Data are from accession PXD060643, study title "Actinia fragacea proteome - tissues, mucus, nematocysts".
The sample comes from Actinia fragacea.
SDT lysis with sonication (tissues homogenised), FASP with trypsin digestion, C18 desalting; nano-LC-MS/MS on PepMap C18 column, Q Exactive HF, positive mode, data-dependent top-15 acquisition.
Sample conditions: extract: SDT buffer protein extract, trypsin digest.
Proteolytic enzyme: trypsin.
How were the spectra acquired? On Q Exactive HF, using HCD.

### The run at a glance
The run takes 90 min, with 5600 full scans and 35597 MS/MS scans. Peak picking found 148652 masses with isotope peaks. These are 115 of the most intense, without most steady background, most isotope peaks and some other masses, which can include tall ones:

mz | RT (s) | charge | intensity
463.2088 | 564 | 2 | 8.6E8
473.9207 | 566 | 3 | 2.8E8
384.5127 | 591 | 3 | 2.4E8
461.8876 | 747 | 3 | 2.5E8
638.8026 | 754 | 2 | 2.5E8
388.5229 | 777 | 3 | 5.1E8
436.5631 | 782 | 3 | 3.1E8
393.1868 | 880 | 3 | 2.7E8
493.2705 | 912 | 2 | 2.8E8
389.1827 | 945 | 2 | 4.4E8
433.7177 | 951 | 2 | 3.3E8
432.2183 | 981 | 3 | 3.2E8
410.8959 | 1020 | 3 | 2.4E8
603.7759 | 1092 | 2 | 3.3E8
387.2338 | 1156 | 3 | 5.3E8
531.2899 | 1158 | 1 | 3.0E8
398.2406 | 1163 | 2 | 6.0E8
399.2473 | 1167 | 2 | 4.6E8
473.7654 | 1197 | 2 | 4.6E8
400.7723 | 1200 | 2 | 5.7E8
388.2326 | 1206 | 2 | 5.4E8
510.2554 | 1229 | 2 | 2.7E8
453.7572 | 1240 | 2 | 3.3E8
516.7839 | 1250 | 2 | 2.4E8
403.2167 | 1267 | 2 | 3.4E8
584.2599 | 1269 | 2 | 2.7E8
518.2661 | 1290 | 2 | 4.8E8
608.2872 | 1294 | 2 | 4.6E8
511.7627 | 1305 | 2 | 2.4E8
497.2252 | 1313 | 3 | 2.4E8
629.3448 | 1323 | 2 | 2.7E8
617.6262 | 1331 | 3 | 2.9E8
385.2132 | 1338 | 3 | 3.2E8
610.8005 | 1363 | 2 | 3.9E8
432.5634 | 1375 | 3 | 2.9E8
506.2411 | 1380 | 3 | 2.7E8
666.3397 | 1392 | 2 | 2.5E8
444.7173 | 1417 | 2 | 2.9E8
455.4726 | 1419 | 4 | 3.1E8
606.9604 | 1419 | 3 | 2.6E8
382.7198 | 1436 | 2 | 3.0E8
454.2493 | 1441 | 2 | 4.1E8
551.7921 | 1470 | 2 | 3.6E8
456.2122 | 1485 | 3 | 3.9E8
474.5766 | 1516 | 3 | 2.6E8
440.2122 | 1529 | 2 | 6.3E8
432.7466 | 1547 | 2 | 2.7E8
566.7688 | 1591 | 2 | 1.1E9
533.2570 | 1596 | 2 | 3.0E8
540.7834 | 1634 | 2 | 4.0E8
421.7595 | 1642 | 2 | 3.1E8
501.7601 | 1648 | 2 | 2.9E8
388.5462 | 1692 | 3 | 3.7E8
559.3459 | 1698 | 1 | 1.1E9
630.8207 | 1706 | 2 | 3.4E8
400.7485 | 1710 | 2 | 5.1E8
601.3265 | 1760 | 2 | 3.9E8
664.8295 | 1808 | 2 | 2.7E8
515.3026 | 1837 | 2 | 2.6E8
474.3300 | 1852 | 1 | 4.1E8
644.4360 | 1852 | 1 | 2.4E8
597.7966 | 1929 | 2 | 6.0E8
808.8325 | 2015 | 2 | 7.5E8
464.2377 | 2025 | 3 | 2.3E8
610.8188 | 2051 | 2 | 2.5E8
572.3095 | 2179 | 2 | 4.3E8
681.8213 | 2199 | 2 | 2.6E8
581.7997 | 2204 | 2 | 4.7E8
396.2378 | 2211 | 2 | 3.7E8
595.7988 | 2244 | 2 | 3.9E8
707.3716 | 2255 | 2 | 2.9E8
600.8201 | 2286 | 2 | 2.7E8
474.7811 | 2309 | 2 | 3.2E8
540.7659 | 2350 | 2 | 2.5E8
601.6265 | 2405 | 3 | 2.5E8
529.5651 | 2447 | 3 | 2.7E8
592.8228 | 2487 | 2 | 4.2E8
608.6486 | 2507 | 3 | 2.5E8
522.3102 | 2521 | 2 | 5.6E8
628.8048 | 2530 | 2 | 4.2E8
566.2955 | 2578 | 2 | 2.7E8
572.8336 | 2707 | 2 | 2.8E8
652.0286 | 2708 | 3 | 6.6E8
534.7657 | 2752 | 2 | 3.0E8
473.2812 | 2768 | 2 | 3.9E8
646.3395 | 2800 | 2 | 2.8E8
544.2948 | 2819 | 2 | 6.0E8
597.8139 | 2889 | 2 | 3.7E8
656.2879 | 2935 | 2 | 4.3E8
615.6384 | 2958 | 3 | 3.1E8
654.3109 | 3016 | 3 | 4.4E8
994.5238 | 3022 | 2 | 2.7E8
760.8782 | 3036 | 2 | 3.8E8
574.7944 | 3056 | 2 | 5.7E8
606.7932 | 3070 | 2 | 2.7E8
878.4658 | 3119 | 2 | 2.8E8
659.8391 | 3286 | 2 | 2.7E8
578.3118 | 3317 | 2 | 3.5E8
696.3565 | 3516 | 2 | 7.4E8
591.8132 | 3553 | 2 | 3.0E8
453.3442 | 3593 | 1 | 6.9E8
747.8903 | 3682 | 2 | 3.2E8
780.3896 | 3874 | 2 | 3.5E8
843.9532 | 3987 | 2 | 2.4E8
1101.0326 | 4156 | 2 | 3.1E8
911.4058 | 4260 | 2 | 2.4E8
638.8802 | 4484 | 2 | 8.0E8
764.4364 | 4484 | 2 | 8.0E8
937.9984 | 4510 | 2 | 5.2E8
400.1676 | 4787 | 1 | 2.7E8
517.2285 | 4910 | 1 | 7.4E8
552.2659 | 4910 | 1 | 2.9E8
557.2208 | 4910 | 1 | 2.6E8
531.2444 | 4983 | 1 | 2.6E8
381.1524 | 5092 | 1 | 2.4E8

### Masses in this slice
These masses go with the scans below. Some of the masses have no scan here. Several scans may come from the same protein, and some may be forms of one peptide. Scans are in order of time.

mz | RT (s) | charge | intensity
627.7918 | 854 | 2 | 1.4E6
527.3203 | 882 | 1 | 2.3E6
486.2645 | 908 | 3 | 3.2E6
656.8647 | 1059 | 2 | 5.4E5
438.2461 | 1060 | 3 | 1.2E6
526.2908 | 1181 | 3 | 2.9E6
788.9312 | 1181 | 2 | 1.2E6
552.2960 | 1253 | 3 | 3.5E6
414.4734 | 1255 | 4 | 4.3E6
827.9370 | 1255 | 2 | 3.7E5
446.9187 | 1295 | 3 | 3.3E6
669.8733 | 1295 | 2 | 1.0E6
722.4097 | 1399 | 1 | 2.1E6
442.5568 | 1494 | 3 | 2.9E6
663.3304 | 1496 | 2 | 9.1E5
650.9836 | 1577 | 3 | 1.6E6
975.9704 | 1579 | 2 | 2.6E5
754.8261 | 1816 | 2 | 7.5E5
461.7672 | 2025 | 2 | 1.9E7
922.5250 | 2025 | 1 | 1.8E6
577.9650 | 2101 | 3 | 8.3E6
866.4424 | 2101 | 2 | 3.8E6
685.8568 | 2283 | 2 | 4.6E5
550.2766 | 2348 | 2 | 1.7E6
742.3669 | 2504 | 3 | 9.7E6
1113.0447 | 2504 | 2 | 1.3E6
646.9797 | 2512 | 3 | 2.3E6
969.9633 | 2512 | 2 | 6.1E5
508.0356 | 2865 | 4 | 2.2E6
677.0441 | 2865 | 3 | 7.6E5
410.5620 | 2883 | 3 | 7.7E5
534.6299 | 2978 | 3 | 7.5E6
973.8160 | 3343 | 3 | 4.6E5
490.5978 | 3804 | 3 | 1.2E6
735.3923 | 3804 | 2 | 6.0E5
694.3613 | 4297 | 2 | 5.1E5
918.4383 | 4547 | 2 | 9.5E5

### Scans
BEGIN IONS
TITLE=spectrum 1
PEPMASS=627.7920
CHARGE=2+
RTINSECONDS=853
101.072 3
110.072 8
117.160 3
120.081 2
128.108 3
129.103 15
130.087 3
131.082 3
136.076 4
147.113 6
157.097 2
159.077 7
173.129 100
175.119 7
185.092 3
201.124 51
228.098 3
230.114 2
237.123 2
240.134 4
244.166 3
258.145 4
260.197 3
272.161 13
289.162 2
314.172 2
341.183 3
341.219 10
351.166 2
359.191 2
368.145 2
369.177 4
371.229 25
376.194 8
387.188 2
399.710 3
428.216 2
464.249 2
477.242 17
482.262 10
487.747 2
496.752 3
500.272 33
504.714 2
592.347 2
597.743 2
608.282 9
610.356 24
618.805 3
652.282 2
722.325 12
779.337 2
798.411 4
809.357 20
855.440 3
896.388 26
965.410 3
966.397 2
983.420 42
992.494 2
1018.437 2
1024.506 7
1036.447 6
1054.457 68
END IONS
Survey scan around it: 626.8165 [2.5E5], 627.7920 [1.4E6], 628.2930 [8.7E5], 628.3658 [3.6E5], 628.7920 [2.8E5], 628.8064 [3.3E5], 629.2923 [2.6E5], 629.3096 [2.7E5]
Sequence: SIASSSNMTSNR
Estimated probability: 0.99
Source protein: mitogen-activated protein kinase kinase (LOC116294634, A0A6P8HZU5, Actinia tenebrosa)
Ion assignments: [(175.119, "y1"), (289.162, "y2"), (376.194, "y3"), (477.242, "y4"), (608.282, "y5"), (722.325, "y6"), (809.357, "y7"), (896.388, "y8"), (983.420, "y9"), (1054.457, "y10"), (201.124, "b2"), (272.161, "b3"), (359.191, "b4"), (965.410, "y9-H2O"), (966.397, "y9-NH3"), (1036.447, "y10-H2O"), (341.183, "b4-H2O"), (428.216, "b5-H2O"), (173.129, "a2"), (244.166, "a3"), (131.082, "int. AS-CO"), (159.077, "int. AS")]

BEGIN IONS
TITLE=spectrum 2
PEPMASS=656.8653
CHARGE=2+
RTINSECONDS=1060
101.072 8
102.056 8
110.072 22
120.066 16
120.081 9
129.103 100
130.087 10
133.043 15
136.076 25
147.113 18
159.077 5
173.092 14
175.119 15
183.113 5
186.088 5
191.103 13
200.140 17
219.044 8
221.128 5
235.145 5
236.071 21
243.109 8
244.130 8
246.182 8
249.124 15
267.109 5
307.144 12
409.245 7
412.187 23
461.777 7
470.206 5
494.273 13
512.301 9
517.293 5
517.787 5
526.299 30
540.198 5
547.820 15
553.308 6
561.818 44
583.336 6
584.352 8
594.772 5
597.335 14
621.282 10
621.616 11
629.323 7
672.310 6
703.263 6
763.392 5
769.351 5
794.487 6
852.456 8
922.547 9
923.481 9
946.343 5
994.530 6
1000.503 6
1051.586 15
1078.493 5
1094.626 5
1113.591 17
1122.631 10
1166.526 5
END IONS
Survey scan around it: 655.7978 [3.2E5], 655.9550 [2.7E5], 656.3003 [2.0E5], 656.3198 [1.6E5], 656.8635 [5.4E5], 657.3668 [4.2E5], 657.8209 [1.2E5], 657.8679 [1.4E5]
Sequence: AKLDRPIQEAAT
Estimated probability: 0.99
Source protein: Uncharacterized protein LOC116300603 (LOC116300603, A0A6P8ICM1, Actinia tenebrosa)
Ion assignments: [(120.066, "y1"), (191.103, "y2"), (1000.503, "y9"), (1113.591, "y10"), (200.140, "b2"), (584.352, "b5"), (794.487, "b7"), (922.547, "b8"), (461.777, "b8 2+"), (1051.586, "b9"), (526.299, "b9 2+"), (1122.631, "b10"), (561.818, "b10 2+"), (597.335, "b11 2+"), (102.056, "y1-H2O"), (173.092, "y2-H2O"), (244.130, "y3-H2O"), (183.113, "b2-NH3"), (517.293, "b9-H2O 2+"), (517.787, "b9-NH3 2+"), (553.308, "b10-NH3 2+"), (1094.626, "a10"), (101.072, "Imm-Q")]

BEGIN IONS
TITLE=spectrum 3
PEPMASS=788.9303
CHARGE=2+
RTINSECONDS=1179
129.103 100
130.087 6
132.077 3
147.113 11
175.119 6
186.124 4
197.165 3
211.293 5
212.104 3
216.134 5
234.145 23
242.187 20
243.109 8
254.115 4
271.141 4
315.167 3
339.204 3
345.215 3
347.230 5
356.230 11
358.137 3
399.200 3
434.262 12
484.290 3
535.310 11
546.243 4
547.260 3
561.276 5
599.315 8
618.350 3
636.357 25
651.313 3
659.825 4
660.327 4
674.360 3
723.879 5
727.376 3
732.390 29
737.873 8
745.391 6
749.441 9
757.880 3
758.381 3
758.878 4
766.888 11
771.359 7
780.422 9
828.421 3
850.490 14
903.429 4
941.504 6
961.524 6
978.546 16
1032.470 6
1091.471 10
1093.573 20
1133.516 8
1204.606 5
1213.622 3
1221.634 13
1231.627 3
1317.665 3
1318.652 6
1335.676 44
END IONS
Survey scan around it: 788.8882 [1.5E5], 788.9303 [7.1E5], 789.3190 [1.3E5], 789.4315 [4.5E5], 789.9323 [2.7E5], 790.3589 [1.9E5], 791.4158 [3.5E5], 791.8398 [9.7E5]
Sequence: IKNQDQTITTSLSK
Estimated probability: 0.99
Source protein: Uncharacterized protein LOC116300603 (LOC116300603, A0A6P8ICM1, Actinia tenebrosa)
Ion assignments: [(147.113, "y1"), (234.145, "y2"), (347.230, "y3"), (434.262, "y4"), (535.310, "y5"), (636.357, "y6"), (749.441, "y7"), (850.490, "y8"), (978.546, "y9"), (1093.573, "y10"), (1221.634, "y11"), (1335.676, "y12"), (732.390, "y13 2+"), (242.187, "b2"), (356.230, "b3"), (484.290, "b4"), (599.315, "b5"), (727.376, "b6"), (828.421, "b7"), (941.504, "b8"), (129.103, "y1-H2O"), (130.087, "y1-NH3"), (216.134, "y2-H2O"), (618.350, "y6-H2O"), (961.524, "y9-NH3"), (1204.606, "y11-NH3"), (1317.665, "y12-H2O"), (1318.652, "y12-NH3"), (659.825, "y12-NH3 2+"), (723.879, "y13-NH3 2+"), (339.204, "b3-NH3"), (780.422, "precursor-NH3 2+"), (243.109, "int. NQ"), (358.137, "int. NQD"), (660.327, "y12-NH3 2+ M+1")]

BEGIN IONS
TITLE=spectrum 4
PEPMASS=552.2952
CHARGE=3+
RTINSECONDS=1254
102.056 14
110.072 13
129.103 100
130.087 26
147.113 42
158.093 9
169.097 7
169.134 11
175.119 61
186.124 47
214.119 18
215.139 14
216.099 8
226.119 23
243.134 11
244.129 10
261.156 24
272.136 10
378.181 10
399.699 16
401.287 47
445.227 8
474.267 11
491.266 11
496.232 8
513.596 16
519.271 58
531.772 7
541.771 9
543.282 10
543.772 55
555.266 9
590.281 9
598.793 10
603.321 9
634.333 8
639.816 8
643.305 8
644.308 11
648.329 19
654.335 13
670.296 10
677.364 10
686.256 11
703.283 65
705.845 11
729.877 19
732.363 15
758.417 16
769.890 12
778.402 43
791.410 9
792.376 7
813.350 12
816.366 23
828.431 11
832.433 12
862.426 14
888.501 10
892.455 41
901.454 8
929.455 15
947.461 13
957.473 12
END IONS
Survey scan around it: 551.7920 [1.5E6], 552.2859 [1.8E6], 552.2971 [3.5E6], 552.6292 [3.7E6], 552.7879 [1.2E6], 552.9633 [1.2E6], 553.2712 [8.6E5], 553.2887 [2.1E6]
Sequence: VPWRDDKGNINVNK
Estimated probability: 0.99
Source protein: Glutamate dehydrogenase (LOC116301251, A0A6P8IH17, Actinia tenebrosa)
Ion assignments: [(147.113, "y1"), (261.156, "y2"), (474.267, "y4"), (758.417, "y7"), (729.877, "y12 2+"), (778.402, "y13 2+"), (519.271, "y13 3+"), (654.335, "b5"), (648.329, "b11 2+"), (129.103, "y1-H2O"), (130.087, "y1-NH3"), (244.129, "y2-NH3"), (769.890, "y13-NH3 2+"), (639.816, "b11-NH3 2+"), (169.134, "a2"), (555.266, "int. PWRD"), (670.296, "int. PWRDD")]

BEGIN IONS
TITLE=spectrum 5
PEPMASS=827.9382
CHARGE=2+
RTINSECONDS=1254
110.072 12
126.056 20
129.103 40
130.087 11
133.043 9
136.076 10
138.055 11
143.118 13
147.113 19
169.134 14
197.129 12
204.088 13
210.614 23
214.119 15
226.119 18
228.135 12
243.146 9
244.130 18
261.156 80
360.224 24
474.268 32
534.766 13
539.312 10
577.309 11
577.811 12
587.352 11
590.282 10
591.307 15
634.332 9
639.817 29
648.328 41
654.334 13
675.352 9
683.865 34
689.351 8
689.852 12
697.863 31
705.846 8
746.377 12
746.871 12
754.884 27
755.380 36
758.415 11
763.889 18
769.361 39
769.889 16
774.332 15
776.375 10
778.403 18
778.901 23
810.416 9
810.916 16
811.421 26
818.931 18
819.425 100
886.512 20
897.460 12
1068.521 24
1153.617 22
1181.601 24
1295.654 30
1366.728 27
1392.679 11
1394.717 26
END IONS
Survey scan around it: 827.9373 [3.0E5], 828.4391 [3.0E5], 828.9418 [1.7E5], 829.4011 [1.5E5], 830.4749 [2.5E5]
The same neutral mass as scan 4, in a different charge state and at about the same time. The peaks in common include scan 4's b5, b11 2+, y1, y2, y4, y7 and y13 2+.
Sequence: VPWRDDKGNINVNK
Estimated probability: 0.99
Source protein: Glutamate dehydrogenase (LOC116301251, A0A6P8IH17, Actinia tenebrosa)
Ion assignments: [(147.113, "y1"), (261.156, "y2"), (360.224, "y3"), (474.268, "y4"), (587.352, "y5"), (758.415, "y7"), (886.512, "y8"), (778.403, "y13 2+"), (197.129, "b2"), (539.312, "b4"), (654.334, "b5"), (769.361, "b6"), (897.460, "b7"), (1068.521, "b9"), (534.766, "b9 2+"), (1181.601, "b10"), (591.307, "b10 2+"), (1295.654, "b11"), (648.328, "b11 2+"), (1394.717, "b12"), (697.863, "b12 2+"), (754.884, "b13 2+"), (129.103, "y1-H2O"), (130.087, "y1-NH3"), (243.146, "y2-H2O"), (244.130, "y2-NH3"), (769.889, "y13-NH3 2+"), (639.817, "b11-NH3 2+"), (689.351, "b12-NH3 2+"), (746.377, "b13-NH3 2+"), (169.134, "a2"), (1153.617, "a10"), (1366.728, "a12"), (818.931, "precursor-H2O 2+"), (819.425, "precursor-NH3 2+"), (214.119, "int. NV"), (228.135, "int. NI"), (689.852, "b12-NH3 2+ M+1"), (755.380, "b13 2+ M+1"), (778.901, "y13 2+ M+1")]

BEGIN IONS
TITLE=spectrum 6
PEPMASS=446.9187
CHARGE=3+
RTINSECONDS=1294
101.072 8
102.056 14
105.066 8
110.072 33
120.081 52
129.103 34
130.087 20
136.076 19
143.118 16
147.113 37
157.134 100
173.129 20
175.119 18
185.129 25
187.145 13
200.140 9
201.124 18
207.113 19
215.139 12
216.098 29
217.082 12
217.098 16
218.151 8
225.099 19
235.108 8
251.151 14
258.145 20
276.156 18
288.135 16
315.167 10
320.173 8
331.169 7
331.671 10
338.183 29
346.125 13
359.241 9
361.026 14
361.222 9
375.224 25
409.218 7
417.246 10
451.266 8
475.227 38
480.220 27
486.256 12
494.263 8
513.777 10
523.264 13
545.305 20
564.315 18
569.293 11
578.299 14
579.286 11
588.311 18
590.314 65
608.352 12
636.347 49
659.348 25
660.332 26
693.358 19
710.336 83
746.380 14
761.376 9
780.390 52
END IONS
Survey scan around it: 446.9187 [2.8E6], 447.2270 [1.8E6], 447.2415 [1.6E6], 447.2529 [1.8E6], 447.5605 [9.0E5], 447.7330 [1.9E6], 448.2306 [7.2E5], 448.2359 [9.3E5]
Sequence: ISHLAGGISQVEK
Estimated probability: 0.99
Source protein: T-complex protein 1 subunit delta (LOC116287567, A0A6P8HBP9, Actinia tenebrosa)
Ion assignments: [(147.113, "y1"), (276.156, "y2"), (375.224, "y3"), (590.314, "y5"), (201.124, "b2"), (338.183, "b3"), (451.266, "b4"), (636.347, "b7"), (129.103, "y1-H2O"), (130.087, "y1-NH3"), (258.145, "y2-H2O"), (486.256, "y4-NH3"), (320.173, "b3-H2O"), (588.311, "b12-NH3 2+"), (173.129, "a2"), (608.352, "a7"), (315.167, "int. SQV"), (409.218, "int. SHLA"), (101.072, "Imm-Q"), (102.056, "Imm-E"), (110.072, "Imm-H")]

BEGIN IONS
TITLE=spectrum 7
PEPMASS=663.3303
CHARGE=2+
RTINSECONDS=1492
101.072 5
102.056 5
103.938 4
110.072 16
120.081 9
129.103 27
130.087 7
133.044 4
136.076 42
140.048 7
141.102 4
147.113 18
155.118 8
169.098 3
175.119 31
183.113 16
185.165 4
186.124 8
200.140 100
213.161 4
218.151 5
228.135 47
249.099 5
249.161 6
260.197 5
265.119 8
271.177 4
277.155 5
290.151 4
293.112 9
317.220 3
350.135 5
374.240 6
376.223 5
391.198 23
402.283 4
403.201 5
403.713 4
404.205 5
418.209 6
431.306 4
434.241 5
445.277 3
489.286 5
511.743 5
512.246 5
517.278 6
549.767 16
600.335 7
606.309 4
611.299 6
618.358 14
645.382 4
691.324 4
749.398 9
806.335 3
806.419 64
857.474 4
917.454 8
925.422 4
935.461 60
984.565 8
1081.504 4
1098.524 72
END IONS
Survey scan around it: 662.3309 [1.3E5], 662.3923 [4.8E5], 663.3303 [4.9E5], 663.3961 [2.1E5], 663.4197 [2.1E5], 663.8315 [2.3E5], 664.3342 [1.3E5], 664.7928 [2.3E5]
Sequence: NLYEGMSEVKR
Estimated probability: 0.99
Source protein: Uncharacterized protein LOC116300603 (LOC116300603, A0A6P8ICM1, Actinia tenebrosa)
Ion assignments: [(175.119, "y1"), (402.283, "y3"), (618.358, "y5"), (749.398, "y6"), (806.419, "y7"), (403.713, "y7 2+"), (935.461, "y8"), (1098.524, "y9"), (549.767, "y9 2+"), (606.309, "y10 2+"), (228.135, "b2"), (391.198, "b3"), (917.454, "y8-H2O"), (1081.504, "y9-NH3"), (200.140, "a2"), (249.161, "int. LY-CO"), (265.119, "int. YE-CO"), (277.155, "int. LY"), (293.112, "int. YE"), (350.135, "int. YEG"), (102.056, "Imm-E"), (136.076, "Imm-Y")]

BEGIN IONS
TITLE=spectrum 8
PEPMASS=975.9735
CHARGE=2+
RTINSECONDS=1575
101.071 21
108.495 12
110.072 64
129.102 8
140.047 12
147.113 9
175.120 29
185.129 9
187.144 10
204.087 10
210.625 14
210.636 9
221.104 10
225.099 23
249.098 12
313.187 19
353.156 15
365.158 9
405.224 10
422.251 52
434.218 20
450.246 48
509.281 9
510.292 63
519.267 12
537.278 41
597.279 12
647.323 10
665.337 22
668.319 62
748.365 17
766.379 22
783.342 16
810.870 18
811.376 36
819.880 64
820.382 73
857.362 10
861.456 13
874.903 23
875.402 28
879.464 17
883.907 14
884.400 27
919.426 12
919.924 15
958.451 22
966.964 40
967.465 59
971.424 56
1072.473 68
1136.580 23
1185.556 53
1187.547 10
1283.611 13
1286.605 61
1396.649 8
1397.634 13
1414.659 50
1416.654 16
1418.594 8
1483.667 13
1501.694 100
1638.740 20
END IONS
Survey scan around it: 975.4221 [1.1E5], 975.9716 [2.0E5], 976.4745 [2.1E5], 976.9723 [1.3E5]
Sequence: LAQHSQTLTSTDAYC(cam)VR
Estimated probability: 0.99
Source protein: T-complex protein 1 subunit delta (LOC116287567, A0A6P8HBP9, Actinia tenebrosa)
Ion assignments: [(175.120, "y1"), (434.218, "y3"), (597.279, "y4"), (668.319, "y5"), (783.342, "y6"), (884.400, "y7"), (971.424, "y8"), (1072.473, "y9"), (1185.556, "y10"), (1286.605, "y11"), (1414.659, "y12"), (1501.694, "y13"), (1638.740, "y14"), (819.880, "y14 2+"), (883.907, "y15 2+"), (919.426, "y16 2+"), (185.129, "b2"), (313.187, "b3"), (450.246, "b4"), (537.278, "b5"), (665.337, "b6"), (766.379, "b7"), (879.464, "b8"), (1283.611, "b12"), (1396.649, "y12-H2O"), (1397.634, "y12-NH3"), (1483.667, "y13-H2O"), (810.870, "y14-H2O 2+"), (811.376, "y14-NH3 2+"), (874.903, "y15-H2O 2+"), (875.402, "y15-NH3 2+"), (519.267, "b5-H2O"), (647.323, "b6-H2O"), (748.365, "b7-H2O"), (861.456, "b8-H2O"), (422.251, "a4"), (509.281, "a5"), (966.964, "precursor-H2O 2+"), (967.465, "precursor-NH3 2+"), (225.099, "int. HS"), (353.156, "int. QHS"), (101.071, "Imm-Q"), (110.072, "Imm-H"), (820.382, "y14 2+ M+1"), (919.924, "y16 2+ M+1")]

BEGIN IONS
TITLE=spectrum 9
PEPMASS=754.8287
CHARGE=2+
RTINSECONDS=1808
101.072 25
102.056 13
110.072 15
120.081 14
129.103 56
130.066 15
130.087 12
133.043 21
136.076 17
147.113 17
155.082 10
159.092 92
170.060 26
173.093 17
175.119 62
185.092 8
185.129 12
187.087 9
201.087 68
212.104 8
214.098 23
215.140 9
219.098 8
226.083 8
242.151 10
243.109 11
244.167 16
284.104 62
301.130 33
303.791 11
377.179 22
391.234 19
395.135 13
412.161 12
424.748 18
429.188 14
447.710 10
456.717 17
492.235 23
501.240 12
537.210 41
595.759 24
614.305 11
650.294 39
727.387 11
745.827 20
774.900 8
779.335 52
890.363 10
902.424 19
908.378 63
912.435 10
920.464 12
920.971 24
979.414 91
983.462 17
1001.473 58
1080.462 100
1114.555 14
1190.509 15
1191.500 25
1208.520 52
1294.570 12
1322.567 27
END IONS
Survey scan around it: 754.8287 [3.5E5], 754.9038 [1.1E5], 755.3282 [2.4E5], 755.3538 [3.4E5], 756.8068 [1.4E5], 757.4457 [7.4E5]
Sequence: WNQTAEELC(cam)SDR
Estimated probability: 0.99
Source protein: Uncharacterized protein LOC116300603 (LOC116300603, A0A6P8ICM1, Actinia tenebrosa)
Ion assignments: [(175.119, "y1"), (377.179, "y3"), (537.210, "y4"), (650.294, "y5"), (779.335, "y6"), (908.378, "y7"), (979.414, "y8"), (1080.462, "y9"), (1208.520, "y10"), (1322.567, "y11"), (301.130, "b2"), (429.188, "b3"), (890.363, "y7-H2O"), (1190.509, "y10-H2O"), (1191.500, "y10-NH3"), (595.759, "y10-H2O 2+"), (284.104, "b2-NH3"), (412.161, "b3-NH3"), (745.827, "precursor-H2O 2+"), (155.082, "int. TA-H2O"), (173.093, "int. TA"), (201.087, "int. AE"), (243.109, "int. NQ"), (101.072, "Imm-Q"), (102.056, "Imm-E"), (133.043, "Imm-C(cam)"), (159.092, "Imm-W")]

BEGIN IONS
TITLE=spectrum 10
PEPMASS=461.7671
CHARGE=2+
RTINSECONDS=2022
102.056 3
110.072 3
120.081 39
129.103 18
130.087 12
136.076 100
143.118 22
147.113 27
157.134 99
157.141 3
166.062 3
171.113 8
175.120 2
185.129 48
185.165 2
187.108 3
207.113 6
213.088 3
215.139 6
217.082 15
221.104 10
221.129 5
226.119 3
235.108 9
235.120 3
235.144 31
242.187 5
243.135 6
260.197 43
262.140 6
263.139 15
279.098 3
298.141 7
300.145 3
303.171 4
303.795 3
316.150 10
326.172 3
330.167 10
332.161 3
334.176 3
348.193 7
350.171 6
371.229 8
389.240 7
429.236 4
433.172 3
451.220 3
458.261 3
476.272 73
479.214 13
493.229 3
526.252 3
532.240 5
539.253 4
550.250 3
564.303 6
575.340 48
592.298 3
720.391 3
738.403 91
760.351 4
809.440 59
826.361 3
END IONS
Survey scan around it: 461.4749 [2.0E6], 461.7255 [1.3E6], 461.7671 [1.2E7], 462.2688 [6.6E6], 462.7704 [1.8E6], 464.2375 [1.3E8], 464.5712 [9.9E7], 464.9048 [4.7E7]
Sequence: LAYVSELK
Estimated probability: 0.99
Source protein: Glutamate dehydrogenase (LOC116301251, A0A6P8IH17, Actinia tenebrosa)
Ion assignments: [(147.113, "y1"), (260.197, "y2"), (389.240, "y3"), (476.272, "y4"), (575.340, "y5"), (738.403, "y6"), (809.440, "y7"), (185.129, "b2"), (348.193, "b3"), (129.103, "y1-H2O"), (130.087, "y1-NH3"), (242.187, "y2-H2O"), (371.229, "y3-H2O"), (458.261, "y4-H2O"), (720.391, "y6-H2O"), (157.134, "a2"), (187.108, "int. VS"), (207.113, "int. AY-CO"), (215.139, "int. EL-CO"), (217.082, "int. SE"), (235.108, "int. AY"), (235.144, "int. YV-CO"), (243.135, "int. EL"), (263.139, "int. YV"), (298.141, "int. VSE-H2O"), (316.150, "int. VSE"), (330.167, "int. SEL"), (332.161, "int. YVS-H2O"), (334.176, "int. AYV"), (350.171, "int. YVS"), (429.236, "int. VSEL"), (479.214, "int. YVSE"), (102.056, "Imm-E"), (136.076, "Imm-Y")]

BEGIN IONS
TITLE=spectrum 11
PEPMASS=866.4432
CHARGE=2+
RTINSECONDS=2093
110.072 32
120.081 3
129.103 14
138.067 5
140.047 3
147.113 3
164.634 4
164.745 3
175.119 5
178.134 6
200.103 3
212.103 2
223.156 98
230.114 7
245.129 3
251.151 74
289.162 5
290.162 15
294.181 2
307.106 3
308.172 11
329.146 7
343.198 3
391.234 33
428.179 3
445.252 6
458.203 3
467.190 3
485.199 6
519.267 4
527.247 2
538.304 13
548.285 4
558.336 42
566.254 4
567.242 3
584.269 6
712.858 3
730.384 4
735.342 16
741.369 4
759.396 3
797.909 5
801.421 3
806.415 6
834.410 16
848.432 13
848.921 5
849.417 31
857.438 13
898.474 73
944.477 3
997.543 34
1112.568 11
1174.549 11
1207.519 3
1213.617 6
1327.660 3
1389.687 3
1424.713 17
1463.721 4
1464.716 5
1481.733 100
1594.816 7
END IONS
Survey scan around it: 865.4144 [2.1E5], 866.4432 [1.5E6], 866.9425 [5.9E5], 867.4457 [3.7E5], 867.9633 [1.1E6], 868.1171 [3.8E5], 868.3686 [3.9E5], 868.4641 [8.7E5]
Sequence: HIGPNTDVPAGDIGVGGR
Estimated probability: 0.99
Source protein: Glutamate dehydrogenase (LOC116301251, A0A6P8IH17, Actinia tenebrosa)
Ion assignments: [(175.119, "y1"), (289.162, "y3"), (445.252, "y5"), (558.336, "y6"), (730.384, "y8"), (801.421, "y9"), (898.474, "y10"), (997.543, "y11"), (1112.568, "y12"), (1213.617, "y13"), (1327.660, "y14"), (1424.713, "y15"), (712.858, "y15 2+"), (1481.733, "y16"), (741.369, "y16 2+"), (1594.816, "y17"), (797.909, "y17 2+"), (251.151, "b2"), (308.172, "b3"), (519.267, "b5"), (735.342, "b7"), (834.410, "b8"), (1174.549, "b12"), (1463.721, "y16-H2O"), (1464.716, "y16-NH3"), (290.162, "b3-H2O"), (223.156, "a2"), (806.415, "a8"), (857.438, "precursor-H2O 2+"), (212.103, "int. PN"), (428.179, "int. PNTD"), (527.247, "int. PNTDV"), (110.072, "Imm-H")]

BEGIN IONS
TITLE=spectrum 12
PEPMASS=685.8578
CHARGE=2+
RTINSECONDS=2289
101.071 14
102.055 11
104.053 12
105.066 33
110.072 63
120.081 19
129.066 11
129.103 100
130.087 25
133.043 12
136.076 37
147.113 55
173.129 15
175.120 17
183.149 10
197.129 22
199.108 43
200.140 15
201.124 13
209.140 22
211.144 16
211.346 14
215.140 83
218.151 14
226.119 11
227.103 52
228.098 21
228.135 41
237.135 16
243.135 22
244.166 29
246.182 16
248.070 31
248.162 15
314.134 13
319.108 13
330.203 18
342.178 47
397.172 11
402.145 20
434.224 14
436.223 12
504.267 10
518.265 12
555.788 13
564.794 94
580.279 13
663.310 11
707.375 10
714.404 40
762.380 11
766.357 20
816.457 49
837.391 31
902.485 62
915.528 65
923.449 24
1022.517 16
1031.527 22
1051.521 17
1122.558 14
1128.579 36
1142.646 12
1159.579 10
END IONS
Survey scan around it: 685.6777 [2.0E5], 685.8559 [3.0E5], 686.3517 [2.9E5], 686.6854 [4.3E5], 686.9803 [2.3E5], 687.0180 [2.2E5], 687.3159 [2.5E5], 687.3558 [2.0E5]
Sequence: EIPESTPIEEVK
Estimated probability: 0.99
Source protein: La-related protein 4B-like isoform X1 (LOC116303462, A0A6P8IPR5, Actinia tenebrosa)
Ion assignments: [(147.113, "y1"), (246.182, "y2"), (504.267, "y4"), (714.404, "y6"), (902.485, "y8"), (1031.527, "y9"), (1128.579, "y10"), (564.794, "y10 2+"), (243.135, "b2"), (129.103, "y1-H2O"), (130.087, "y1-NH3"), (555.788, "y10-H2O 2+"), (102.055, "a1"), (215.140, "a2"), (314.134, "int. PES")]

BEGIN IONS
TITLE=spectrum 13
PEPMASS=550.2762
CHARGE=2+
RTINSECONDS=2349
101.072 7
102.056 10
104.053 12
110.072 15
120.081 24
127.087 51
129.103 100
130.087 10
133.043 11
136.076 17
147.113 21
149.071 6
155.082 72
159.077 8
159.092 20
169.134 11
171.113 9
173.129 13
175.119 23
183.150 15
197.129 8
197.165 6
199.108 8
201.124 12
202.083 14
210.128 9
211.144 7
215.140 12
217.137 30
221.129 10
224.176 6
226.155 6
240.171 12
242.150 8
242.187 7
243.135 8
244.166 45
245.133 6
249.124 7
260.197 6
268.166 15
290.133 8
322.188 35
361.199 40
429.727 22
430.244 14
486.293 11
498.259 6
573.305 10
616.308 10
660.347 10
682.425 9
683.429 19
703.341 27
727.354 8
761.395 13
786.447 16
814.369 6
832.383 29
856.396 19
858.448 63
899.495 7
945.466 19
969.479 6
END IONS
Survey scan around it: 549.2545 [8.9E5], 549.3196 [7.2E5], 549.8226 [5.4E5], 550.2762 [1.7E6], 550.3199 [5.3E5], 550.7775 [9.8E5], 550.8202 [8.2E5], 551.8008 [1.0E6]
Sequence: GPLESADWPK
Estimated probability: 0.99
Source protein: Phosphatidylinositol transfer protein alpha isoform-like (LOC116294861, A0A6P8HSI4, Actinia tenebrosa)
Ion assignments: [(147.113, "y1"), (244.166, "y2"), (430.244, "y3"), (616.308, "y5"), (703.341, "y6"), (832.383, "y7"), (945.466, "y8"), (155.082, "b2"), (268.166, "b3"), (129.103, "y1-H2O"), (130.087, "y1-NH3"), (226.155, "y2-H2O"), (814.369, "y7-H2O"), (127.087, "a2"), (240.171, "a3"), (498.259, "int. PLESA"), (102.056, "Imm-E"), (159.092, "Imm-W")]

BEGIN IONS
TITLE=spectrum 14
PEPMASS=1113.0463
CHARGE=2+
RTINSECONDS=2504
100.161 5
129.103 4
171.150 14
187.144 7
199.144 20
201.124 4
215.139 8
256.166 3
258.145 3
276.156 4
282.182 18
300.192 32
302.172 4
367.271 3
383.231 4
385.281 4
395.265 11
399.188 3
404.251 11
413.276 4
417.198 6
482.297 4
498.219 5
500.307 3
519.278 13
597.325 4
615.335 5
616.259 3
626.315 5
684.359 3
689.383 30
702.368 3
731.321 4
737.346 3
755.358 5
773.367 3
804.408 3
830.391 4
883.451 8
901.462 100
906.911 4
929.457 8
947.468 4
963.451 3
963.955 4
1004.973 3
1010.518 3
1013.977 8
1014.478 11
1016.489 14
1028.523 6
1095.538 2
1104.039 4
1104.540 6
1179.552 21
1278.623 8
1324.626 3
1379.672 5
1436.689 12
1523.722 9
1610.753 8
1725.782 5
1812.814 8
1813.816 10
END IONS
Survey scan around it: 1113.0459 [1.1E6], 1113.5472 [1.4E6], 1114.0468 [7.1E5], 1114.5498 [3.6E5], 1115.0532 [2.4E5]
Sequence: VVTLSDSSGTVYDPDGIDKEK
Estimated probability: 0.99
Source protein: Glutamate dehydrogenase (LOC116301251, A0A6P8IH17, Actinia tenebrosa)
Ion assignments: [(276.156, "y2"), (404.251, "y3"), (519.278, "y4"), (689.383, "y6"), (804.408, "y7"), (901.462, "y8"), (1016.489, "y9"), (1179.552, "y10"), (1278.623, "y11"), (1379.672, "y12"), (1436.689, "y13"), (1523.722, "y14"), (1610.753, "y15"), (1725.782, "y16"), (1812.814, "y17"), (906.911, "y17 2+"), (963.451, "y18 2+"), (1013.977, "y19 2+"), (199.144, "b2"), (300.192, "b3"), (413.276, "b4"), (500.307, "b5"), (615.335, "b6"), (702.368, "b7"), (947.468, "b10"), (1324.626, "b13"), (129.103, "y1-H2O"), (258.145, "y2-H2O"), (883.451, "y8-H2O"), (1004.973, "y19-H2O 2+"), (282.182, "b3-H2O"), (395.265, "b4-H2O"), (482.297, "b5-H2O"), (597.325, "b6-H2O"), (684.359, "b7-H2O"), (929.457, "b10-H2O"), (1028.523, "b11-H2O"), (171.150, "a2"), (385.281, "a4"), (1104.039, "precursor-H2O 2+"), (1104.540, "precursor-NH3 2+"), (187.144, "int. TL-CO"), (201.124, "int. VT"), (215.139, "int. TL"), (302.172, "int. TLS"), (417.198, "int. TLSD"), (498.219, "int. PDGID"), (626.315, "int. PDGIDK"), (963.955, "y18 2+ M+1"), (1014.478, "y19 2+ M+1"), (1813.816, "y17 M+1")]

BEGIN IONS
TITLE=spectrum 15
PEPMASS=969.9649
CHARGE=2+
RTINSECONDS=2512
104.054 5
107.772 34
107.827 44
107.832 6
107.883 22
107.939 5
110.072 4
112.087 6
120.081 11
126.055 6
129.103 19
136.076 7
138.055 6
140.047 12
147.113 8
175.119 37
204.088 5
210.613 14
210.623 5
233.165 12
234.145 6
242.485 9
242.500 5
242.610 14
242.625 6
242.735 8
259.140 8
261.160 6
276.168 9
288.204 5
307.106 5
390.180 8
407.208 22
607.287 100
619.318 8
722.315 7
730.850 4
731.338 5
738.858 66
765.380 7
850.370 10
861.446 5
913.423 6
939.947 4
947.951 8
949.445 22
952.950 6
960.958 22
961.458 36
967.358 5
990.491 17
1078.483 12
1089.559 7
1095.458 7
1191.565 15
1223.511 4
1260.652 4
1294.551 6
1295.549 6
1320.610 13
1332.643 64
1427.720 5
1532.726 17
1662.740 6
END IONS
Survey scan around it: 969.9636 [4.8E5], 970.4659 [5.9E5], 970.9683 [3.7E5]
Sequence: IFSDREIEVQDAEMTR
Estimated probability: 0.99
Source protein: Uncharacterized protein LOC116300603 (LOC116300603, A0A6P8ICM1, Actinia tenebrosa)
Ion assignments: [(175.119, "y1"), (276.168, "y2"), (407.208, "y3"), (607.287, "y5"), (722.315, "y6"), (850.370, "y7"), (949.445, "y8"), (1078.483, "y9"), (1191.565, "y10"), (1320.610, "y11"), (738.858, "y12 2+"), (913.423, "y15 2+"), (261.160, "b2"), (619.318, "b5"), (861.446, "b7"), (990.491, "b8"), (1089.559, "b9"), (1332.643, "b11"), (1532.726, "b13"), (259.140, "y2-NH3"), (390.180, "y3-NH3"), (731.338, "b6-NH3"), (233.165, "a2"), (960.958, "precursor-H2O 2+"), (961.458, "precursor-NH3 2+"), (104.054, "Imm-M"), (112.087, "Imm-R-NH3"), (120.081, "Imm-F")]

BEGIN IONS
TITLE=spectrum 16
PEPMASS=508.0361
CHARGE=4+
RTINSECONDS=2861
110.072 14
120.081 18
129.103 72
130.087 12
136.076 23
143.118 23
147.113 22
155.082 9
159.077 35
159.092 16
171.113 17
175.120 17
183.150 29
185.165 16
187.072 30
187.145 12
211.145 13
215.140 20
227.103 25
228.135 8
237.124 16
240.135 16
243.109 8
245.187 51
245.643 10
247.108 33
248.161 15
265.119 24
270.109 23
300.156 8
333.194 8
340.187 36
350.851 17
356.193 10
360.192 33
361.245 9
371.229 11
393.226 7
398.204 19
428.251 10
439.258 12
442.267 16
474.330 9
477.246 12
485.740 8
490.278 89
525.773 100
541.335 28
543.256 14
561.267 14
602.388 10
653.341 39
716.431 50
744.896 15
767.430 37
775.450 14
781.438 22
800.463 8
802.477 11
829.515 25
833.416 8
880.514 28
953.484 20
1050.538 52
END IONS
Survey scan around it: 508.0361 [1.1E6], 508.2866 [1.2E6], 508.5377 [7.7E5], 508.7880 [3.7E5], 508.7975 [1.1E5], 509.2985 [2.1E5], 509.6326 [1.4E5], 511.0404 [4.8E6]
Sequence: VAEKLPEIVPGDKYPFAR
Estimated probability: 0.99
Source protein: Uncharacterized protein LOC116300603 (LOC116300603, A0A6P8ICM1, Actinia tenebrosa)
Ion assignments: [(175.120, "y1"), (393.226, "y3"), (490.278, "y4"), (245.643, "y4 2+"), (653.341, "y5"), (781.438, "y6"), (953.484, "y8"), (477.246, "y8 2+"), (1050.538, "y9"), (525.773, "y9 2+"), (350.851, "y9 3+"), (744.896, "y13 2+"), (171.113, "b2"), (300.156, "b3"), (428.251, "b4"), (541.335, "b5"), (767.430, "b7"), (880.514, "b8"), (143.118, "a2"), (155.082, "int. PG"), (183.150, "int. LP-CO"), (211.145, "int. LP"), (227.103, "int. PE"), (270.109, "int. PGD"), (340.187, "int. LPE"), (371.229, "int. EKL"), (398.204, "int. PGDK"), (439.258, "int. PEIV"), (442.267, "int. AEKL"), (561.267, "int. PGDKY"), (120.081, "Imm-F"), (136.076, "Imm-Y")]

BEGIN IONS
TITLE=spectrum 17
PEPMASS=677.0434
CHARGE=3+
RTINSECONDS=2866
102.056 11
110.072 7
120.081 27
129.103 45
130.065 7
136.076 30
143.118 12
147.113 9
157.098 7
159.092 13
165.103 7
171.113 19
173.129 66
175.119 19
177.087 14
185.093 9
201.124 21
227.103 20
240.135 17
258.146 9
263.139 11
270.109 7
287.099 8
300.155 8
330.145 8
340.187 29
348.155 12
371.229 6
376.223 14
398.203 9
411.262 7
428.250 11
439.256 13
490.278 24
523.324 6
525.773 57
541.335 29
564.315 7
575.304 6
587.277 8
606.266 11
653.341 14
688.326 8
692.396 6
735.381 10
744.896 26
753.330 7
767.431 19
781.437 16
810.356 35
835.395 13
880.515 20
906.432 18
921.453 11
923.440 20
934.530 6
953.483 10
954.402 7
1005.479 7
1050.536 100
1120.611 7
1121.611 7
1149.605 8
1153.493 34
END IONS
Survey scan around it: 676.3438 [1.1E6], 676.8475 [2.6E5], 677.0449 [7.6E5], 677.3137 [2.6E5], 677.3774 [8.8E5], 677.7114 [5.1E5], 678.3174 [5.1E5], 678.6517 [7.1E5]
Same neutral mass as scan 16, at another charge and at about the same time. Shared peaks include that scan's y1, y4, y5, y6, y8, y9, y9 2+ and y13 2+.
Sequence: VAEKLPEIVPGDKYPFAR
Estimated probability: 0.99
Source protein: Uncharacterized protein LOC116300603 (LOC116300603, A0A6P8ICM1, Actinia tenebrosa)
Ion assignments: [(175.119, "y1"), (490.278, "y4"), (653.341, "y5"), (781.437, "y6"), (953.483, "y8"), (1050.536, "y9"), (525.773, "y9 2+"), (1149.605, "y10"), (575.304, "y10 2+"), (744.896, "y13 2+"), (171.113, "b2"), (300.155, "b3"), (428.250, "b4"), (541.335, "b5"), (767.431, "b7"), (880.515, "b8"), (523.324, "b5-H2O"), (143.118, "a2"), (227.103, "int. PE"), (240.135, "int. EK-H2O"), (258.146, "int. EK"), (270.109, "int. PGD"), (340.187, "int. LPE"), (371.229, "int. EKL"), (398.203, "int. PGDK"), (439.256, "int. PEIV"), (102.056, "Imm-E"), (120.081, "Imm-F"), (136.076, "Imm-Y")]

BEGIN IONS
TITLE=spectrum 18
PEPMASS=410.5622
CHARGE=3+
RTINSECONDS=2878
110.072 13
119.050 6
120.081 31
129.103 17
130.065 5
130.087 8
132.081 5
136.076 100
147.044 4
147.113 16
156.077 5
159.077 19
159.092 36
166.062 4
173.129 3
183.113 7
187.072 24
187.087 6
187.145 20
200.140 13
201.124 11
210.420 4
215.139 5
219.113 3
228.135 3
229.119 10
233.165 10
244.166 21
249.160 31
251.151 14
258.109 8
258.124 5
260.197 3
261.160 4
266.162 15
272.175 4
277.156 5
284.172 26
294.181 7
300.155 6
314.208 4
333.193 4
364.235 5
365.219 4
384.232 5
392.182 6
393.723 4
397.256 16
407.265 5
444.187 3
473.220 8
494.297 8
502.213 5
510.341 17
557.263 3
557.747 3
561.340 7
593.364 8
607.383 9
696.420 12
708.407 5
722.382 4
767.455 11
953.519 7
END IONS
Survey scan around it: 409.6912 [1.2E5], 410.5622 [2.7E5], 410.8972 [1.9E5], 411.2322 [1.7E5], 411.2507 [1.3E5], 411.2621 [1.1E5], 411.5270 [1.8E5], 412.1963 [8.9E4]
Sequence: YIDAAWIIHK
Estimated probability: 0.99
Source protein: Uncharacterized protein LOC116300603 (LOC116300603, A0A6P8ICM1, Actinia tenebrosa)
Ion assignments: [(147.113, "y1"), (284.172, "y2"), (397.256, "y3"), (510.341, "y4"), (696.420, "y5"), (767.455, "y6"), (384.232, "y6 2+"), (953.519, "y8"), (277.156, "b2"), (392.182, "b3"), (129.103, "y1-H2O"), (130.087, "y1-NH3"), (266.162, "y2-H2O"), (249.160, "a2"), (159.077, "int. DA-CO"), (187.072, "int. DA"), (201.124, "int. ID-CO"), (229.119, "int. ID"), (251.151, "int. IH"), (258.109, "int. DAA"), (258.124, "int. AW"), (300.155, "int. IDA"), (364.235, "int. IIH"), (444.187, "int. DAAW"), (110.072, "Imm-H"), (136.076, "Imm-Y"), (159.092, "Imm-W")]

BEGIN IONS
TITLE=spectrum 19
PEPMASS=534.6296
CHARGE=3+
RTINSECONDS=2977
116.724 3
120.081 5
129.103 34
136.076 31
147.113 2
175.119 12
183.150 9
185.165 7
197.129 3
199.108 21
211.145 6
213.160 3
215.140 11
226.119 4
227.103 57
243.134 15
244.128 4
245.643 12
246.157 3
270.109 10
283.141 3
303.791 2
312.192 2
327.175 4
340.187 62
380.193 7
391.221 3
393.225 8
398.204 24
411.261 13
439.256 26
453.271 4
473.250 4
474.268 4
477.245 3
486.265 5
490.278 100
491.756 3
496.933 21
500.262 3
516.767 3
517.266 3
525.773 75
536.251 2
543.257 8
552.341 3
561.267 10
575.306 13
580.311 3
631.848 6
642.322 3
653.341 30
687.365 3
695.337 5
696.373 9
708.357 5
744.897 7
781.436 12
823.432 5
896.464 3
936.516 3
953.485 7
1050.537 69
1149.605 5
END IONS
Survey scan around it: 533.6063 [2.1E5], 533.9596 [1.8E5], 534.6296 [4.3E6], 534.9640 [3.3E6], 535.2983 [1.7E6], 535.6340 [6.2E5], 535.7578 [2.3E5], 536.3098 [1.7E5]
Relative to scan 17, this peptide measures about 427.24 Da lighter. Recurring here: that scan's y5, y6, y8, y9, y9 2+, y10, y10 2+ and y13 2+. Moved by the same mass: scan 17's b7 to 340.187 (b3 here), b8 to 453.271 (b4 here).
Sequence: LPEIVPGDKYPFAR
Estimated probability: 0.99
Source protein: Uncharacterized protein LOC116300603 (LOC116300603, A0A6P8ICM1, Actinia tenebrosa)
Ion assignments: [(175.119, "y1"), (246.157, "y2"), (393.225, "y3"), (490.278, "y4"), (245.643, "y4 2+"), (653.341, "y5"), (327.175, "y5 2+"), (781.436, "y6"), (391.221, "y6 2+"), (896.464, "y7"), (953.485, "y8"), (477.245, "y8 2+"), (1050.537, "y9"), (525.773, "y9 2+"), (1149.605, "y10"), (575.306, "y10 2+"), (631.848, "y11 2+"), (696.373, "y12 2+"), (744.897, "y13 2+"), (496.933, "y13 3+"), (211.145, "b2"), (340.187, "b3"), (453.271, "b4"), (552.341, "b5"), (473.250, "y4-NH3"), (516.767, "y9-H2O 2+"), (687.365, "y12-H2O 2+"), (183.150, "a2"), (312.192, "a3"), (185.165, "int. IV-CO"), (197.129, "int. VP"), (199.108, "int. PE-CO"), (213.160, "int. IV"), (215.140, "int. EI-CO"), (227.103, "int. PE"), (243.134, "int. EI"), (244.128, "int. DK"), (270.109, "int. PGD"), (398.204, "int. PGDK"), (439.256, "int. PEIV"), (561.267, "int. PGDKY"), (120.081, "Imm-F"), (136.076, "Imm-Y"), (517.266, "y9-H2O 2+ M+1")]

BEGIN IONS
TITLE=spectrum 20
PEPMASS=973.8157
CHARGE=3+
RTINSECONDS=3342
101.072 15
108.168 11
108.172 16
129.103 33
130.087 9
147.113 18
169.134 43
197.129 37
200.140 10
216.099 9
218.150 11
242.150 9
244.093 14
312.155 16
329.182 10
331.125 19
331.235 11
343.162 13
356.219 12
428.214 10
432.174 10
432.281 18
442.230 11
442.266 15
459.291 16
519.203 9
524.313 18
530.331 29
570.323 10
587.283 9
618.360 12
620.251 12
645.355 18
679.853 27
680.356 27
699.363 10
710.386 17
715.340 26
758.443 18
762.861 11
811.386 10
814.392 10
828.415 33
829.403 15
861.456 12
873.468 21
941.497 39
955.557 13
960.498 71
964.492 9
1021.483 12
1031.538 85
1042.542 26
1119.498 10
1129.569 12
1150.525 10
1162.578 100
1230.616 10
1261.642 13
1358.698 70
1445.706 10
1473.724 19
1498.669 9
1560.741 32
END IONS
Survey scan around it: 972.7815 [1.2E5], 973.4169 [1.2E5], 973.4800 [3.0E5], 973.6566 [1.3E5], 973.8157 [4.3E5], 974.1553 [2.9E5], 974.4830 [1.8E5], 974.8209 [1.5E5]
Sequence: no confident match

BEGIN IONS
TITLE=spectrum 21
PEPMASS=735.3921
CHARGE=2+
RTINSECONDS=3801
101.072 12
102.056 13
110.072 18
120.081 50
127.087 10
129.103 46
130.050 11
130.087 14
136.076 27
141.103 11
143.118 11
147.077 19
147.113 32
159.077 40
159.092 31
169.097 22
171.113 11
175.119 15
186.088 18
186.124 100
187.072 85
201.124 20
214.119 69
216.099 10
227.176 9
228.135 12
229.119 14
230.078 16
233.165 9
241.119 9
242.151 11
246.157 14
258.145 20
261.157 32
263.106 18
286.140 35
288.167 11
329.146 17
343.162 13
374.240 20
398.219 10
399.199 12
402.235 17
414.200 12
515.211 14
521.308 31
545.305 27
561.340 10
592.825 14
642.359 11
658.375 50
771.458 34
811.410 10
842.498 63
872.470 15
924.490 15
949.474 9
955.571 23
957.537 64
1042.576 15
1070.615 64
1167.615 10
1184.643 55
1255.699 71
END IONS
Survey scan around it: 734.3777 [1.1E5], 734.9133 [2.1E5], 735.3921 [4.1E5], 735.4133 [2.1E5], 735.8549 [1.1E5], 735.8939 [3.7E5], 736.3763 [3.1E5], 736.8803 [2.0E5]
Sequence: DAVNDLALHFLNK
Estimated probability: 0.99
Source protein: T-complex protein 1 subunit delta (LOC116287567, A0A6P8HBP9, Actinia tenebrosa)
Ion assignments: [(147.113, "y1"), (261.157, "y2"), (374.240, "y3"), (521.308, "y4"), (658.375, "y5"), (771.458, "y6"), (842.498, "y7"), (955.571, "y8"), (1184.643, "y10"), (592.825, "y10 2+"), (642.359, "y11 2+"), (187.072, "b2"), (286.140, "b3"), (515.211, "b5"), (949.474, "b9"), (129.103, "y1-H2O"), (130.087, "y1-NH3"), (1167.615, "y10-NH3"), (159.077, "a2"), (258.145, "a3"), (143.118, "int. AV-CO"), (171.113, "int. AV"), (186.124, "int. VN-CO"), (201.124, "int. DL-CO"), (214.119, "int. VN"), (228.135, "int. LN"), (229.119, "int. DL"), (230.078, "int. ND"), (329.146, "int. VND"), (343.162, "int. NDL"), (398.219, "int. LHF"), (414.200, "int. NDLA"), (110.072, "Imm-H"), (120.081, "Imm-F")]

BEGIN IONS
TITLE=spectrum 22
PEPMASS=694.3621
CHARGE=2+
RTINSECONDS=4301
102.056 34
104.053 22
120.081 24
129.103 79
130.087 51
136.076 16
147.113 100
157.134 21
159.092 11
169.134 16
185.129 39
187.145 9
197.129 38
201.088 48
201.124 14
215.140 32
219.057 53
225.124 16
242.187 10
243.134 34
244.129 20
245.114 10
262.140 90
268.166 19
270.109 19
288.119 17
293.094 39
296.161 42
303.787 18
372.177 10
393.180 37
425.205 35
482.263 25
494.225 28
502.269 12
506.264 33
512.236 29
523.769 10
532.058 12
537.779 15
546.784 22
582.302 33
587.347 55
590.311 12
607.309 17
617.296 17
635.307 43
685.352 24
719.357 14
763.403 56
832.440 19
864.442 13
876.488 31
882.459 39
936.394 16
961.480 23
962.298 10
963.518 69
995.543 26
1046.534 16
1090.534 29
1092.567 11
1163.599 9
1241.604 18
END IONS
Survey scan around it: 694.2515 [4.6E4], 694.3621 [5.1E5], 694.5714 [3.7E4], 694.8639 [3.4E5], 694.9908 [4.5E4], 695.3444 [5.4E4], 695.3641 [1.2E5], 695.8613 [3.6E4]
Sequence: (pyro)-QLAESLKELMDK
Estimated probability: 0.99
Source protein: Uncharacterized protein LOC116300603 (LOC116300603, A0A6P8ICM1, Actinia tenebrosa)
Ion assignments: [(147.113, "y1"), (262.140, "y2"), (393.180, "y3"), (506.264, "y4"), (635.307, "y5"), (763.403, "y6"), (876.488, "y7"), (963.518, "y8"), (482.263, "y8 2+"), (1092.567, "y9"), (546.784, "y9 2+"), (1163.599, "y10"), (582.302, "y10 2+"), (225.124, "b2"), (296.161, "b3"), (425.205, "b4"), (512.236, "b5"), (882.459, "b8"), (995.543, "b9"), (1241.604, "b11"), (129.103, "y1-H2O"), (130.087, "y1-NH3"), (244.129, "y2-H2O"), (245.114, "y2-NH3"), (617.296, "y5-H2O"), (537.779, "y9-H2O 2+"), (494.225, "b5-H2O"), (607.309, "b6-H2O"), (864.442, "b8-H2O"), (197.129, "a2"), (268.166, "a3"), (685.352, "precursor-H2O 2+"), (157.134, "int. LA-CO"), (185.129, "int. LA"), (201.088, "int. AE"), (201.124, "int. SL"), (215.140, "int. EL-CO"), (242.187, "int. LK"), (243.134, "int. EL"), (270.109, "int. AES-H2O"), (288.119, "int. AES"), (502.269, "int. KELM"), (102.056, "Imm-E"), (104.053, "Imm-M")]

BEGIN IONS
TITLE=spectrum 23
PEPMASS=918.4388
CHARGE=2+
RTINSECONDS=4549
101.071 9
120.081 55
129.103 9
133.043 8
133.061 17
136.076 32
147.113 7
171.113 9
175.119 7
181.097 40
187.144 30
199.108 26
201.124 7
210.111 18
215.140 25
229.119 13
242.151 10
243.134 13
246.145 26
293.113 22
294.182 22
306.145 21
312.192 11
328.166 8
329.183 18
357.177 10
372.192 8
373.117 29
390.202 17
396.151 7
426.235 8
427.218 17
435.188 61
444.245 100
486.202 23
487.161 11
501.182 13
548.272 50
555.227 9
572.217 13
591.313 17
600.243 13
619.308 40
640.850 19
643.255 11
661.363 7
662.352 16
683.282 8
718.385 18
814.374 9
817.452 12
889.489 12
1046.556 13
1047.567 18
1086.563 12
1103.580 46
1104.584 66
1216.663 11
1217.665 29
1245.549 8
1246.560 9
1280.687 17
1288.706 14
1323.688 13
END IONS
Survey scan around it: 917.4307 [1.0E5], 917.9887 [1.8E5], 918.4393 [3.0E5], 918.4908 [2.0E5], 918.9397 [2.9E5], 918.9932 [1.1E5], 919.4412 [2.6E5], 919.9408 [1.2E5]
Sequence: no peptide assigned

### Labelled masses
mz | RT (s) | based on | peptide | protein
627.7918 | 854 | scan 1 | SIASSSNMTSNR | mitogen-activated protein kinase kinase (A0A6P8HZU5)
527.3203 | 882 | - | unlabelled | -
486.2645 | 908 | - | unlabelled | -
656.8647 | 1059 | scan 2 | AKLDRPIQEAAT | Uncharacterized protein LOC116300603 (A0A6P8ICM1)
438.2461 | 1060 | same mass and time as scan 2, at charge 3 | AKLDRPIQEAAT | Uncharacterized protein LOC116300603 (A0A6P8ICM1)
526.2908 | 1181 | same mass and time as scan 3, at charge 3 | IKNQDQTITTSLSK | Uncharacterized protein LOC116300603 (A0A6P8ICM1)
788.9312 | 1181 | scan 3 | IKNQDQTITTSLSK | Uncharacterized protein LOC116300603 (A0A6P8ICM1)
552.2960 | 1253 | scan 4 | VPWRDDKGNINVNK | Glutamate dehydrogenase (A0A6P8IH17)
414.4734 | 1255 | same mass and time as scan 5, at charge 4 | VPWRDDKGNINVNK | Glutamate dehydrogenase (A0A6P8IH17)
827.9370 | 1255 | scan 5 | VPWRDDKGNINVNK | Glutamate dehydrogenase (A0A6P8IH17)
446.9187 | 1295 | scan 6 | ISHLAGGISQVEK | T-complex protein 1 subunit delta (A0A6P8HBP9)
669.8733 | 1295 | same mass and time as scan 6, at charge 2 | ISHLAGGISQVEK | T-complex protein 1 subunit delta (A0A6P8HBP9)
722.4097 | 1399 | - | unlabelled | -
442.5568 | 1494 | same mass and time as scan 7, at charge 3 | NLYEGMSEVKR | Uncharacterized protein LOC116300603 (A0A6P8ICM1)
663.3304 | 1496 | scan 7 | NLYEGMSEVKR | Uncharacterized protein LOC116300603 (A0A6P8ICM1)
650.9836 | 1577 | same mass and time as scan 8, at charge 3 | LAQHSQTLTSTDAYC(cam)VR | T-complex protein 1 subunit delta (A0A6P8HBP9)
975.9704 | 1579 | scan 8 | LAQHSQTLTSTDAYC(cam)VR | T-complex protein 1 subunit delta (A0A6P8HBP9)
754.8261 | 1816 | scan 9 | WNQTAEELC(cam)SDR | Uncharacterized protein LOC116300603 (A0A6P8ICM1)
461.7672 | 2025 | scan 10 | LAYVSELK | Glutamate dehydrogenase (A0A6P8IH17)
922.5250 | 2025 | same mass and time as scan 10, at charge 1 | LAYVSELK | Glutamate dehydrogenase (A0A6P8IH17)
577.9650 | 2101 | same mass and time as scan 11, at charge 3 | HIGPNTDVPAGDIGVGGR | Glutamate dehydrogenase (A0A6P8IH17)
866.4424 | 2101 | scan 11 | HIGPNTDVPAGDIGVGGR | Glutamate dehydrogenase (A0A6P8IH17)
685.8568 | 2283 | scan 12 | EIPESTPIEEVK | La-related protein 4B-like isoform X1 (A0A6P8IPR5)
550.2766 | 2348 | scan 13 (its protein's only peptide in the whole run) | GPLESADWPK | Phosphatidylinositol transfer protein alpha isoform-like (A0A6P8HSI4) (rests on one peptide)
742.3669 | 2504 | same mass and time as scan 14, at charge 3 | VVTLSDSSGTVYDPDGIDKEK | Glutamate dehydrogenase (A0A6P8IH17)
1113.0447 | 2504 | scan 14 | VVTLSDSSGTVYDPDGIDKEK | Glutamate dehydrogenase (A0A6P8IH17)
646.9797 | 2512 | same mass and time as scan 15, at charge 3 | IFSDREIEVQDAEMTR | Uncharacterized protein LOC116300603 (A0A6P8ICM1)
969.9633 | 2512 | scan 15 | IFSDREIEVQDAEMTR | Uncharacterized protein LOC116300603 (A0A6P8ICM1)
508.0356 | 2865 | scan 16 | VAEKLPEIVPGDKYPFAR | Uncharacterized protein LOC116300603 (A0A6P8ICM1)
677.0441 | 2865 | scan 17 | VAEKLPEIVPGDKYPFAR | Uncharacterized protein LOC116300603 (A0A6P8ICM1)
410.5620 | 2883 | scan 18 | YIDAAWIIHK | Uncharacterized protein LOC116300603 (A0A6P8ICM1)
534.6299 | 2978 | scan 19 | LPEIVPGDKYPFAR | Uncharacterized protein LOC116300603 (A0A6P8ICM1)
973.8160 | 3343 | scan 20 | unlabelled | -
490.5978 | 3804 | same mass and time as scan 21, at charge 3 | DAVNDLALHFLNK | T-complex protein 1 subunit delta (A0A6P8HBP9)
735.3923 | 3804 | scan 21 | DAVNDLALHFLNK | T-complex protein 1 subunit delta (A0A6P8HBP9)
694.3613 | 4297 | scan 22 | (pyro)-QLAESLKELMDK | Uncharacterized protein LOC116300603 (A0A6P8ICM1)
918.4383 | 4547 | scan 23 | unlabelled | -

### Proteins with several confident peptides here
- Scans 2, 3, 7, 9, 15, 16, 17, 18, 19 and 22: 9 peptides of Uncharacterized protein LOC116300603 (LOC116300603, A0A6P8ICM1, Actinia tenebrosa). These scans cover residues 74-91, 97-112, 118-129, 142-151, 161-172, 182-195, 251-261 and 280-291 of its 293 residues.
- Scans 4, 5, 10, 11 and 14: 4 peptides of Glutamate dehydrogenase (LOC116301251, A0A6P8IH17, Actinia tenebrosa). These scans cover residues 106-119, 198-215 and 299-327 of its 490 residues.
- Scans 6, 8 and 21: 3 peptides of T-complex protein 1 subunit delta (LOC116287567, A0A6P8HBP9, Actinia tenebrosa). These scans cover residues 230-242, 306-318 and 434-450 of its 537 residues.